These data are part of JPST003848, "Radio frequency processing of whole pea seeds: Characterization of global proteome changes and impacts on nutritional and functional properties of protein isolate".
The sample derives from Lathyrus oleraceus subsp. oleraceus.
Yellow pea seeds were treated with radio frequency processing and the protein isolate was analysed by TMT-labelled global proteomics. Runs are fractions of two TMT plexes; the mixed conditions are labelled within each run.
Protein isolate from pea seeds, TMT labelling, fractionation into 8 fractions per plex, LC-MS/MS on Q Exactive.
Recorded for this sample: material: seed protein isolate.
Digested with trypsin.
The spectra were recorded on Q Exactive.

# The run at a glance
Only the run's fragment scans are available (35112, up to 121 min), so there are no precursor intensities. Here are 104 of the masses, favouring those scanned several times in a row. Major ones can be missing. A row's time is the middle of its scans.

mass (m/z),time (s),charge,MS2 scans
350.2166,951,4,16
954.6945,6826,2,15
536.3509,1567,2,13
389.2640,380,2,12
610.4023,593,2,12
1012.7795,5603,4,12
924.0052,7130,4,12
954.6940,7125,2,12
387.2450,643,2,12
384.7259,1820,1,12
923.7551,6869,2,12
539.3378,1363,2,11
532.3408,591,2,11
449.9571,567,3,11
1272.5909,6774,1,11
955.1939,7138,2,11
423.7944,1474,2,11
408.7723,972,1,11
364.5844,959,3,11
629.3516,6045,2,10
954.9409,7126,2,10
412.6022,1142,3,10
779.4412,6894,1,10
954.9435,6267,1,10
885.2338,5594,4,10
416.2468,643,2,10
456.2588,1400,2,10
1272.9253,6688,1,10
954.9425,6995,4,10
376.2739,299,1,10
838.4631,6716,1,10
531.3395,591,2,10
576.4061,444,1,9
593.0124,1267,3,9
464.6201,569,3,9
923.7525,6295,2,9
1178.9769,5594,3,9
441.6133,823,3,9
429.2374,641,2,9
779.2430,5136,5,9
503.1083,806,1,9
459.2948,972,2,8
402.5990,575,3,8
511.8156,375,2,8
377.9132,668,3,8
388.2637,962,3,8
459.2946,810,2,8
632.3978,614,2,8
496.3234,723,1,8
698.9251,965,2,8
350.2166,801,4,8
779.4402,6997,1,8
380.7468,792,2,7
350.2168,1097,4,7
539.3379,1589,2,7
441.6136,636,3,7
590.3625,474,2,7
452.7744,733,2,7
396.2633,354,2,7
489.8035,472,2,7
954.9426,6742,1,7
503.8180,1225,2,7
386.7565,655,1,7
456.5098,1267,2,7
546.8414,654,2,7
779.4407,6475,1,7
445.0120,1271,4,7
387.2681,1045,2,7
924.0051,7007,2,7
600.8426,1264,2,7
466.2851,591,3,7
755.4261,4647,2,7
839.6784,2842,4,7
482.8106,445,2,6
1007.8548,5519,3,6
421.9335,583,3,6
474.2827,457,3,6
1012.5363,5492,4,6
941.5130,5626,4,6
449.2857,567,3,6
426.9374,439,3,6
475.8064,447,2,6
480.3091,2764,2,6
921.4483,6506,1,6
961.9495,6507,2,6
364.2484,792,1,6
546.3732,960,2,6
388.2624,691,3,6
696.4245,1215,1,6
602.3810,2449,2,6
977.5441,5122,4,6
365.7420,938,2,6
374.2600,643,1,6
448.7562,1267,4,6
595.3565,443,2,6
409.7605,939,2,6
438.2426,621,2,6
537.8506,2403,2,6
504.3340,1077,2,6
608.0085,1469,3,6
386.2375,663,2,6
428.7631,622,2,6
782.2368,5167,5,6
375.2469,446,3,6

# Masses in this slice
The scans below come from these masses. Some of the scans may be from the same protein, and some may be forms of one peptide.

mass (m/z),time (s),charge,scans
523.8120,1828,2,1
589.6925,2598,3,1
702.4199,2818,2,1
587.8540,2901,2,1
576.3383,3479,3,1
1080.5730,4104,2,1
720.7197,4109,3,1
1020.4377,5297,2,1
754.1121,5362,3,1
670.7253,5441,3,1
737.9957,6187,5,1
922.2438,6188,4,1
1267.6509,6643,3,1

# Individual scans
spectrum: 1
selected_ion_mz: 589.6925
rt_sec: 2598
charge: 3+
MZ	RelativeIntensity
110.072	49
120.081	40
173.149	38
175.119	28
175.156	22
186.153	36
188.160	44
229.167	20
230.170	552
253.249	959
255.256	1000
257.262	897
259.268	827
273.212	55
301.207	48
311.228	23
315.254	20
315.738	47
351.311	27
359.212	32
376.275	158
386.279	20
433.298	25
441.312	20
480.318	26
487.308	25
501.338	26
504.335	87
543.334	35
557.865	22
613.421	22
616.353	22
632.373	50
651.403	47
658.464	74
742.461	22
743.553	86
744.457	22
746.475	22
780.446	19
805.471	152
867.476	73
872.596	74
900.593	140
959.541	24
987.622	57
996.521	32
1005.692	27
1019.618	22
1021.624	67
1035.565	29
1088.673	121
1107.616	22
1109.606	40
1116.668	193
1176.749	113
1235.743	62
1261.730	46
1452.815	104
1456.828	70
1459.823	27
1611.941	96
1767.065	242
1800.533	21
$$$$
Fragment assignments: y1 376.28, y2 504.34, y3 651.40, y4 780.45, y5 867.48, y6 996.52, y7 1109.61, b1 301.21, b2 658.46, b3(2+) 386.28, b4 900.59, b5 987.62, b6 1116.67, b7(2+) 632.37, y2-NH3 487.31, a1 273.21, a3 743.55, a4 872.60, a6 1088.67, parent 1767.07, imm F 120.08, whole tag 230.17
ID: (tmt)-AK(tmt)LESEFQK(tmt) 0.99
From: V-type proton ATPase subunit G (KIW84_061941, A0A9D4W3V5)

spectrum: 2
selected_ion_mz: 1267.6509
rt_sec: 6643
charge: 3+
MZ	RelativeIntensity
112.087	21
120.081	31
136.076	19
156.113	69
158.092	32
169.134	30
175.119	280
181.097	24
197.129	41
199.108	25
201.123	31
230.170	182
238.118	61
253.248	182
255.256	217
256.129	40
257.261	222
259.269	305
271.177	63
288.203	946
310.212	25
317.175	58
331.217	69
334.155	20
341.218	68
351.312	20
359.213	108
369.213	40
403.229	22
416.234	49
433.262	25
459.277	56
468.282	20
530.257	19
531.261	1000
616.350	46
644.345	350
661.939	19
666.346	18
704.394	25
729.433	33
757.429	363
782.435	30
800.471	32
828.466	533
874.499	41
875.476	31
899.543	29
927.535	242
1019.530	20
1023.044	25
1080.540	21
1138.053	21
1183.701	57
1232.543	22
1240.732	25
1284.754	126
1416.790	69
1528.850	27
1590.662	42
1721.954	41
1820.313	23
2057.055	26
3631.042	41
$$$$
Fragment assignments: y1 175.12, y2 288.20, b5 828.47, b6 927.54, b10(2+) 704.39, b12(2+) 782.44, y1-NH3 158.09, y2-NH3 271.18, a5 800.47, a6 899.54, imm R-NH3 112.09, imm F 120.08, imm Y 136.08, whole tag 230.17
ID: (tmt)-LHHPNVVAFYGVVLDGP(ox)GGSVATVTEYMVNGSLR 0.30; (tmt)-LHHPNVVAFYGVVLDGPGGSVATVTEYM(ox)VNGSLR 0.30
Localization is not certain.
From: Protein kinase domain-containing protein (KIW84_010540, A0A9D5BBJ6), if the peptide is right

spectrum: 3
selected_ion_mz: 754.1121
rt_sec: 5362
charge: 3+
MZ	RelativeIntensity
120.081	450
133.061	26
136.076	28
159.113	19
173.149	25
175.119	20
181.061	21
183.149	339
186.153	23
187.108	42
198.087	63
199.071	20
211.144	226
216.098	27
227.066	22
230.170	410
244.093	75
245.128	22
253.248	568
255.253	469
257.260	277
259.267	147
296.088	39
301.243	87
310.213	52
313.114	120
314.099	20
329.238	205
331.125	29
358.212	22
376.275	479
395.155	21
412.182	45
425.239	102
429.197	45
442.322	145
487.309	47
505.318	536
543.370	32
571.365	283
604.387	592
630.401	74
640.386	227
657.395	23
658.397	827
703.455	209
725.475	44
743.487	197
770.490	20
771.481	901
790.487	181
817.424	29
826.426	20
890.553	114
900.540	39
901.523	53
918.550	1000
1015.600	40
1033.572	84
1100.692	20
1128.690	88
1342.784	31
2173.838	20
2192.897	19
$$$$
Fragment assignments: y1 376.28, y2 505.32, y3 604.39, y4 703.46, y5 790.49, y7 1033.57, b1 329.24, b2 442.32, b3 571.37, b4 658.40, b5 771.48, b6 918.55, b7 1015.60, b8 1128.69, b10 1342.78, y2-H2O 487.31, y6-NH3 901.52, b4-H2O 640.39, b6-H2O 900.54, a1 301.24, a3 543.37, a4 630.40, a5 743.49, a6 890.55, a8 1100.69, int(SV-CO) 159.11, int(PI-CO) 183.15, int(SV) 187.11, int(QS-H2O) 198.09, int(PI) 211.14, int(QS) 216.10, int(DQ) 244.09, int(FP) 245.13, int(PIV) 310.21, int(DQS-H2O) 313.11, int(DQS) 331.13, int(IFP) 358.21, int(PIVD) 425.24, imm F 120.08, whole tag 230.17
ID: (tmt)-VLESIFPIVDQSVVEK(tmt) 0.99
From: Phosphatase PP2A regulatory subunit A/Splicing factor 3B subunit 1-like HEAT repeat domain-containing protein (KIW84_066139, A0A9D4WGY5)

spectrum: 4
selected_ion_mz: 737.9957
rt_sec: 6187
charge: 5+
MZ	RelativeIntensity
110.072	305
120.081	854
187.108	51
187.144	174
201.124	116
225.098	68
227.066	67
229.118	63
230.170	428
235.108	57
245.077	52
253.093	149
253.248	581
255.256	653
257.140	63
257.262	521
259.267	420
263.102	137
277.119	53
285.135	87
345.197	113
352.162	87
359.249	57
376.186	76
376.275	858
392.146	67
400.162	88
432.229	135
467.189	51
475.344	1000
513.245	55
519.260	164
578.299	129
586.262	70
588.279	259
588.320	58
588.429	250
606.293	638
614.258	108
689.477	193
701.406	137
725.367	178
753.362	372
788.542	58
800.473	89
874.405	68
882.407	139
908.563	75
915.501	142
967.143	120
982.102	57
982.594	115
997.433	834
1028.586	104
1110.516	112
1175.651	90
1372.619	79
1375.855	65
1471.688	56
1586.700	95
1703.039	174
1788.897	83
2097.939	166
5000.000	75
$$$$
Fragment assignments: y1 376.28, y2 475.34, y3 588.43, y4 689.48, y5 788.54, y8 1375.86, y11 1703.04, y12(2+) 908.56, y13(2+) 982.10, b1 345.20, b2 432.23, b3 519.26, b4 606.29, b5 753.36, b6 882.41, b7 997.43, b8 1110.52, b10 1372.62, b11 1471.69, b12 1586.70, y1-NH3 359.25, b4-H2O 588.28, a4 578.30, a5 725.37, int(VT) 201.12, int(DH-CO) 225.10, int(ED-H2O) 227.07, int(DI) 229.12, int(SF) 235.11, int(ED) 245.08, int(DH) 253.09, int(HF-CO) 257.14, int(FD) 263.10, int(FE) 277.12, int(HF) 285.14, int(VDH) 352.16, int(DIF) 376.19, int(FED) 392.15, int(DHF) 400.16, int(DVDH) 467.19, int(DHFI) 513.25, int(K(tmt)DD) 588.32, int(LK(tmt)DD) 701.41, imm H 110.07, imm F 120.08, whole tag 230.17
ID: (tmt)-DSSSFEDIFDVDHFIDVLK(tmt)DDVTIVK(tmt) 0.99
From: O-fucosyltransferase family protein (KIW84_022988, A0A9D4YDU1)

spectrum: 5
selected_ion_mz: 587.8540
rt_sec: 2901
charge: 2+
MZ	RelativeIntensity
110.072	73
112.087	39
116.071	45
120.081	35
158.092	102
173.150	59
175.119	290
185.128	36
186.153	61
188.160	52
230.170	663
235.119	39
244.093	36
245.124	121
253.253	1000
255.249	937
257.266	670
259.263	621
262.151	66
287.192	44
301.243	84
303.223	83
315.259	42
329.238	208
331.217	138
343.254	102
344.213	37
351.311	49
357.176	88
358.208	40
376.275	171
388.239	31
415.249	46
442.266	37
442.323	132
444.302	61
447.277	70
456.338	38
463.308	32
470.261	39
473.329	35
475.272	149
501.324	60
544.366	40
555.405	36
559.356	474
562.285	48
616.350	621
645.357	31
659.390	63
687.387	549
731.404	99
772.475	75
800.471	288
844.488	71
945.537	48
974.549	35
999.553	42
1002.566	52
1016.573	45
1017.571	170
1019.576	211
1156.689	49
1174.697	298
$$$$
Fragment assignments: y1 175.12, y2 262.15, y5 559.36, y7 731.40, y8 844.49, b1 331.22, b2 444.30, b3 501.32, b4 616.35, b5 687.39, b6 800.47, y1-NH3 158.09, y2-NH3 245.12, y3-NH3 358.21, a1 303.22, a3 473.33, a5 659.39, a6 772.48, parent 1174.70, int(GDA) 244.09, int(LGDA) 357.18, imm R-NH3 112.09, whole tag 230.17
ID: (tmt)-TLGDALISR 0.99
From: O-fucosyltransferase family protein (KIW84_022988, A0A9D4YDU1)

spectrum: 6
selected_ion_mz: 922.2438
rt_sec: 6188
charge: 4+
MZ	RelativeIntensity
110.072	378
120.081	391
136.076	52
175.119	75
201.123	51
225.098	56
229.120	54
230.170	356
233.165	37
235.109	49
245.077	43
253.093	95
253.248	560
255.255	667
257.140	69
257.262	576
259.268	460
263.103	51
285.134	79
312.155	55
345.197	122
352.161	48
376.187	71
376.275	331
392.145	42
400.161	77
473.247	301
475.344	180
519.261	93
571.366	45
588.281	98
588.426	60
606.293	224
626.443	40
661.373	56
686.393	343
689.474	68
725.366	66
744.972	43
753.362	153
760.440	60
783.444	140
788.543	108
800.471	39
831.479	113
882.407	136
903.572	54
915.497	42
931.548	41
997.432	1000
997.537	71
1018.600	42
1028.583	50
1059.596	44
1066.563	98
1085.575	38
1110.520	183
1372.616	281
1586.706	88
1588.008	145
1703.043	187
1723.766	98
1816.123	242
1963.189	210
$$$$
Same neutral mass as scan 4, at another charge and at about the same time. Shared peaks include scan 4's b10, b12, y1, y2, y3, y4, y5 and y11.
Fragment assignments: y1 376.28, y2 475.34, y3 588.43, y4 689.47, y5 788.54, y6 903.57, y7 1018.60, y9(2+) 744.97, y10 1588.01, y11 1703.04, y12 1816.12, y13 1963.19, y24(3+) 1085.58, b1 345.20, b3 519.26, b4 606.29, b5 753.36, b6 882.41, b7 997.43, b8 1110.52, b10 1372.62, b12 1586.71, b13 1723.77, b4-H2O 588.28, a5 725.37, int(VT) 201.12, int(DH-CO) 225.10, int(DI) 229.12, int(SF) 235.11, int(ED) 245.08, int(DH) 253.09, int(HF-CO) 257.14, int(FD) 263.10, int(HF) 285.13, int(VDH) 352.16, int(DIF) 376.19, int(FED) 392.15, int(DHF) 400.16, imm H 110.07, imm F 120.08, whole tag 230.17
ID: (tmt)-DSSSFEDIFDVDHFIDVLK(tmt)DDVTIVK(tmt) 0.99
From: O-fucosyltransferase family protein (KIW84_022988, A0A9D4YDU1)
Likely co-fragmented peptide: (tmt)-TTQTVAVEFDTFYNAAWDPSNR [z=3] - y1 175.12, y4 473.25, b4 661.37, b5 760.44, b6 831.48

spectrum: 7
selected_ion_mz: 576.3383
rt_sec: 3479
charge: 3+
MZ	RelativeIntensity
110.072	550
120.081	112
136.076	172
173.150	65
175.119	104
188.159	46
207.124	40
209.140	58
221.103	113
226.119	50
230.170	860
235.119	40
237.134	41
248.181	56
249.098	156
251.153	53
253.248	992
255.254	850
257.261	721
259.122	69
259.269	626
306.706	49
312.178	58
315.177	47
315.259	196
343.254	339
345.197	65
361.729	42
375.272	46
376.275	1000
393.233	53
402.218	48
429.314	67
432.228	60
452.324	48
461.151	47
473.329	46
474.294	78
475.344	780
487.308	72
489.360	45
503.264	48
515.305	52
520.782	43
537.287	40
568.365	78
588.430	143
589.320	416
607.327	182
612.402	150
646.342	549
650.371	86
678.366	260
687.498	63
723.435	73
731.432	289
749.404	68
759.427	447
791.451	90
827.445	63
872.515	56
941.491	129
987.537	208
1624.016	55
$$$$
Fragment assignments: y1 376.28, y2 475.34, y3 612.40, y3(2+) 306.71, b1 343.25, b2 474.29, b3 589.32, b4 646.34, b5 759.43, b6 872.52, b7 987.54, y4-NH3 723.44, a1 315.26, a5 731.43, imm H 110.07, whole tag 230.17
ID: (tmt)-IMDGLLDQHVK(tmt) 0.99
From: Uncharacterized protein (KIW84_075763, A0A9D4ZYH8)

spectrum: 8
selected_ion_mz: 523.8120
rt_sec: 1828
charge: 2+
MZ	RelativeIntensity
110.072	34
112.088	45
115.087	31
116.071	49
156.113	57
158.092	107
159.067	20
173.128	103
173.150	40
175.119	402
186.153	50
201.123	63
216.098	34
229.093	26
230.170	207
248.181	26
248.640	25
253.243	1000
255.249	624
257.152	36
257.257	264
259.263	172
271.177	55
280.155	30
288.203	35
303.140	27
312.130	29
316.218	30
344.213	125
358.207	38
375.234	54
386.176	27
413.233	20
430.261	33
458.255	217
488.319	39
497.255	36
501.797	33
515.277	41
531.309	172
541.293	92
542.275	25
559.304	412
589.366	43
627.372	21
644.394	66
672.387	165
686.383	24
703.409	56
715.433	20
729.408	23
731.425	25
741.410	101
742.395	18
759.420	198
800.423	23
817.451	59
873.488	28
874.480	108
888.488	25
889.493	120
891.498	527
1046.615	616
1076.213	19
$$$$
Fragment assignments: y1 175.12, y2 288.20, y3 375.23, y4 488.32, y5 589.37, y6 703.41, b1 344.21, b2 458.26, b3 559.30, b4 672.39, b5 759.42, y1-NH3 158.09, y2-NH3 271.18, y3-NH3 358.21, y6-NH3 686.38, b3-H2O 541.29, b3-NH3 542.28, b5-H2O 741.41, b5-NH3 742.40, a1 316.22, a2 430.26, a3 531.31, a4 644.39, a5 731.43, parent 1046.62, imm R-NH3 112.09, whole tag 230.17
ID: (tmt)-NNTISLR 0.98
From: Ribosomal protein L15 (KIW84_053305, A0A9D4WQ37)

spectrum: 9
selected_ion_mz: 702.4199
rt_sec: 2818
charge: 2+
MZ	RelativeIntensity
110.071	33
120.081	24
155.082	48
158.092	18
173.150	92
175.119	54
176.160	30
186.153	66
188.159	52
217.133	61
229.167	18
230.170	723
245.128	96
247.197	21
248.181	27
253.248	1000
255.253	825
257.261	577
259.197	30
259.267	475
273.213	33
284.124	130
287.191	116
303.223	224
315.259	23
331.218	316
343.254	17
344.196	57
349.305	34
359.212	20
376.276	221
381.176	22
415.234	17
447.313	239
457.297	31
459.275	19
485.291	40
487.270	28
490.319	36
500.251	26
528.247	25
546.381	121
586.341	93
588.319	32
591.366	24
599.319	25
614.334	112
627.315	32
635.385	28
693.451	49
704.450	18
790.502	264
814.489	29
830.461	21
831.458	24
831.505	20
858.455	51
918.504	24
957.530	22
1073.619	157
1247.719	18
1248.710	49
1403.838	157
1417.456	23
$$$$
Fragment assignments: y1 376.28, y2 447.31, y3 546.38, y4 693.45, y5 790.50, y8 1073.62, b1 331.22, b3 485.29, b4 614.33, b6 858.46, b7 957.53, a1 303.22, a3 457.30, a4 586.34, a6 830.46, parent 1403.84, int(PGE) 284.12, int(PFV) 344.20, int(PGEP) 381.18, int(PFVA) 415.23, int(PGEPF) 528.25, int(PGEPFV) 627.32, imm F 120.08, whole tag 230.17
ID: (tmt)-TPGEPFVAK(tmt) 0.99
From: Saposin B-type domain-containing protein (KIW84_011263, A0A9D4YM86)

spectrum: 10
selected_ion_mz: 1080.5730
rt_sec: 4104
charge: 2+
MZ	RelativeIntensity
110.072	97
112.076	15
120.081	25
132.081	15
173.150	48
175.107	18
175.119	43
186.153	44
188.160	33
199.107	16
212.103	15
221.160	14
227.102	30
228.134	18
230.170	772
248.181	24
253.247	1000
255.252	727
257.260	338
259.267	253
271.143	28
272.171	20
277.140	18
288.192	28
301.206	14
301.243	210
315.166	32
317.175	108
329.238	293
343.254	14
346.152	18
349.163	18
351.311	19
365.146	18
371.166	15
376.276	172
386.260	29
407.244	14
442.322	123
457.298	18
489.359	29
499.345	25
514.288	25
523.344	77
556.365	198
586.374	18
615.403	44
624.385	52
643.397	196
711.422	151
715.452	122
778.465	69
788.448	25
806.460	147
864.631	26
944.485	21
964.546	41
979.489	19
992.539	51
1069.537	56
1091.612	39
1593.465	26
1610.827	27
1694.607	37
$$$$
Fragment assignments: y1 376.28, y2 523.34, y3 624.39, y4 711.42, y7 1069.54, b1 329.24, b2 442.32, b3 556.37, b4 643.40, b5 806.46, b6 992.54, b7 1091.61, b5-H2O 788.45, a1 301.24, a4 615.40, a5 778.47, a6 964.55, int(LNS) 315.17, int(NSY) 365.15, imm F 120.08, whole tag 230.17
ID: (tmt)-VLNSYWVNEDSTFK(tmt) 0.99
From: Ribosomal protein L15 (KIW84_053305, A0A9D4WQ37)

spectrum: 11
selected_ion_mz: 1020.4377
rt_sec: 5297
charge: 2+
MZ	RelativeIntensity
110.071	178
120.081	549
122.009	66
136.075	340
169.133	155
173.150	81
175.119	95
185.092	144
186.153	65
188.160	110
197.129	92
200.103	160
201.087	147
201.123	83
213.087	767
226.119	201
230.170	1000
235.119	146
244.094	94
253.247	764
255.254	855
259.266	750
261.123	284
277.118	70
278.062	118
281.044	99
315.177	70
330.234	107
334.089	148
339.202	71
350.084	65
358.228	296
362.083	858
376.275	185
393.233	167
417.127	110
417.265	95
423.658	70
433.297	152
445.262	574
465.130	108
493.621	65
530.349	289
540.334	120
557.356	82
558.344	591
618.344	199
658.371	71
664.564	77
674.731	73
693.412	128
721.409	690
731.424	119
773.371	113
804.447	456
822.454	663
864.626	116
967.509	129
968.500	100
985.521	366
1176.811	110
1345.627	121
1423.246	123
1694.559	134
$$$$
Fragment assignments: b1 358.23, b2 445.26, b3 558.34, b4 721.41, b5 822.45, b6 985.52, y2-H2O 200.10, y2-NH3 201.09, y3-NH3 350.08, b3-H2O 540.33, b5-H2O 804.45, b6-H2O 967.51, b6-NH3 968.50, a1 330.23, a2 417.27, a3 530.35, a4 693.41, int(PDC[+45.9877]) 362.08, imm Y 136.08, whole tag 230.17
ID: [+229.1629]-QSIYTYPVPDC[+45.9877]MC[+45.9877]QA 0.80
From: O-fucosyltransferase family protein (KIW84_022988, A0A9D4YDU1), if the peptide is right

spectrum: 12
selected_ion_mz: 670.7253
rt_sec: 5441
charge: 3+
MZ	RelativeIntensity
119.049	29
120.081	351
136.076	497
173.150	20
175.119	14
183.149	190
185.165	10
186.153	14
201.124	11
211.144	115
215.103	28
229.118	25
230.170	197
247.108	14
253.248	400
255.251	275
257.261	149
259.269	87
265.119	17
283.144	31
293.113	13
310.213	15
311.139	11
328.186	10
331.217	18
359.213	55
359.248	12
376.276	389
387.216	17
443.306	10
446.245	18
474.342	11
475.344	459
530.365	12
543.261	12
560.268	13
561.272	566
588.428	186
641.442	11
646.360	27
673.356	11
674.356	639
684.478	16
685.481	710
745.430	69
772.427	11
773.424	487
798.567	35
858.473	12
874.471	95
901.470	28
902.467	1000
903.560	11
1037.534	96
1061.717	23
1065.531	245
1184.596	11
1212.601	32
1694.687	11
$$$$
Fragment assignments: y1 376.28, y2 475.34, y3 588.43, y4 685.48, y5 798.57, b1 359.21, b2 446.25, b3 561.27, b4 674.36, b5 773.42, b6 902.47, b7 1065.53, b8 1212.60, y1-NH3 359.25, b3-H2O 543.26, a1 331.22, a4 646.36, a5 745.43, a6 874.47, a7 1037.53, a8 1184.60, int(IP-CO) 183.15, int(DL-CO) 201.12, int(IP) 211.14, int(DL) 229.12, int(EY-CO) 265.12, int(YF-CO) 283.14, int(EY) 293.11, int(PLV) 310.21, int(YF) 311.14, int(DLV) 328.19, imm F 120.08, imm Y 136.08, whole tag 230.17
ID: (tmt)-ESDLVEYFIPLVK(tmt) 0.99
From: Phosphatase PP2A regulatory subunit A/Splicing factor 3B subunit 1-like HEAT repeat domain-containing protein (KIW84_066139, A0A9D4WGY5)

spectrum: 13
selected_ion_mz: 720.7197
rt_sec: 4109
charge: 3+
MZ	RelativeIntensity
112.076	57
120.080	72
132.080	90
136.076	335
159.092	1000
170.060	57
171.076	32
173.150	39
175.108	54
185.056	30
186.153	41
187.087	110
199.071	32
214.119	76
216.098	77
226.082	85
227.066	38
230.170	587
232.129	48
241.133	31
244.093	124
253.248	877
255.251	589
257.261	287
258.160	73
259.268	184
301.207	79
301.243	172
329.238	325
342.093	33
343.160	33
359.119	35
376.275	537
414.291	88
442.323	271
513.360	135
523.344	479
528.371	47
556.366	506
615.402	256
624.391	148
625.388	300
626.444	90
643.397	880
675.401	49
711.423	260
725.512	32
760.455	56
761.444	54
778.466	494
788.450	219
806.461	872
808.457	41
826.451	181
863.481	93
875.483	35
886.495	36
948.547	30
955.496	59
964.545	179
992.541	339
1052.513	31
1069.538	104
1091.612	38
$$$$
The same neutral mass as scan 10, at another charge and at about the same time. The peaks in common include scan 10's b5, b6, b7, y1, y2, y3, y4 and y7.
Fragment assignments: y1 376.28, y2 523.34, y3 624.39, y4 711.42, y5 826.45, y6 955.50, y7 1069.54, b1 329.24, b2 442.32, b3 556.37, b4 643.40, b5 806.46, b6 992.54, b7 1091.61, y7-NH3 1052.51, b4-H2O 625.39, b5-H2O 788.45, a1 301.24, a3 528.37, a4 615.40, a5 778.47, a6 964.55, int(VN) 214.12, int(NE-CO) 216.10, int(NE-H2O) 226.08, int(NE) 244.09, int(VNE) 343.16, int(NED) 359.12, imm F 120.08, imm Y 136.08, imm W 159.09, whole tag 230.17
ID: (tmt)-VLNSYWVNEDSTFK(tmt) 0.99
From: Ribosomal protein L15 (KIW84_053305, A0A9D4WQ37)

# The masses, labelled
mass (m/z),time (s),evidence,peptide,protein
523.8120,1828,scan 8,(tmt)-NNTISLR,Ribosomal protein L15 (A0A9D4WQ37)
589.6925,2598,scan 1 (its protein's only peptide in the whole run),(tmt)-AK(tmt)LESEFQK(tmt),V-type proton ATPase subunit G (A0A9D4W3V5) (rests on one peptide)
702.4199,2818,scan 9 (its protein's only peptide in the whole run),(tmt)-TPGEPFVAK(tmt),Saposin B-type domain-containing protein (A0A9D4YM86) (rests on one peptide)
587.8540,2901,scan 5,(tmt)-TLGDALISR,O-fucosyltransferase family protein (A0A9D4YDU1)
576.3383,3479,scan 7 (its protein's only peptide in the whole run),(tmt)-IMDGLLDQHVK(tmt),Uncharacterized protein (A0A9D4ZYH8) (rests on one peptide)
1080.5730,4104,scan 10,(tmt)-VLNSYWVNEDSTFK(tmt),Ribosomal protein L15 (A0A9D4WQ37)
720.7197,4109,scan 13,(tmt)-VLNSYWVNEDSTFK(tmt),Ribosomal protein L15 (A0A9D4WQ37)
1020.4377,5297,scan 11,[+229.1629]-QSIYTYPVPDC[+45.9877]MC[+45.9877]QA (uncertain),"O-fucosyltransferase family protein (A0A9D4YDU1), if the peptide is right"
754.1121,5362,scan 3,(tmt)-VLESIFPIVDQSVVEK(tmt),Phosphatase PP2A regulatory subunit A/Splicing factor 3B subunit 1-like HEAT repeat domain-containing protein (A0A9D4WGY5)
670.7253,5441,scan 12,(tmt)-ESDLVEYFIPLVK(tmt),Phosphatase PP2A regulatory subunit A/Splicing factor 3B subunit 1-like HEAT repeat domain-containing protein (A0A9D4WGY5)
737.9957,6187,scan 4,(tmt)-DSSSFEDIFDVDHFIDVLK(tmt)DDVTIVK(tmt),O-fucosyltransferase family protein (A0A9D4YDU1)
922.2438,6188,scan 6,(tmt)-DSSSFEDIFDVDHFIDVLK(tmt)DDVTIVK(tmt),O-fucosyltransferase family protein (A0A9D4YDU1)
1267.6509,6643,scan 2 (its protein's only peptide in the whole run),(tmt)-LHHPNVVAFYGVVLDGP(ox)GGSVATVTEYMVNGSLR (only a guess),"Protein kinase domain-containing protein (A0A9D5BBJ6), if the peptide is right (rests on one peptide)"

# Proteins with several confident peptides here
- Scans 3 and 12: 2 peptides of Phosphatase PP2A regulatory subunit A/Splicing factor 3B subunit 1-like HEAT repeat domain-containing protein (KIW84_066139, A0A9D4WGY5). These scans cover residues 119-131 and 537-552 of its 587 residues.
- Scans 4, 5 and 6: 2 peptides of O-fucosyltransferase family protein (KIW84_022988, A0A9D4YDU1). These scans cover residues 145-170 and 257-265 of its 516 residues. Scan 11 may belong here too.
- Scans 8, 10 and 13: 2 peptides of Ribosomal protein L15 (KIW84_053305, A0A9D4WQ37). These scans cover residues 142-155 and 222-228 of its 231 residues.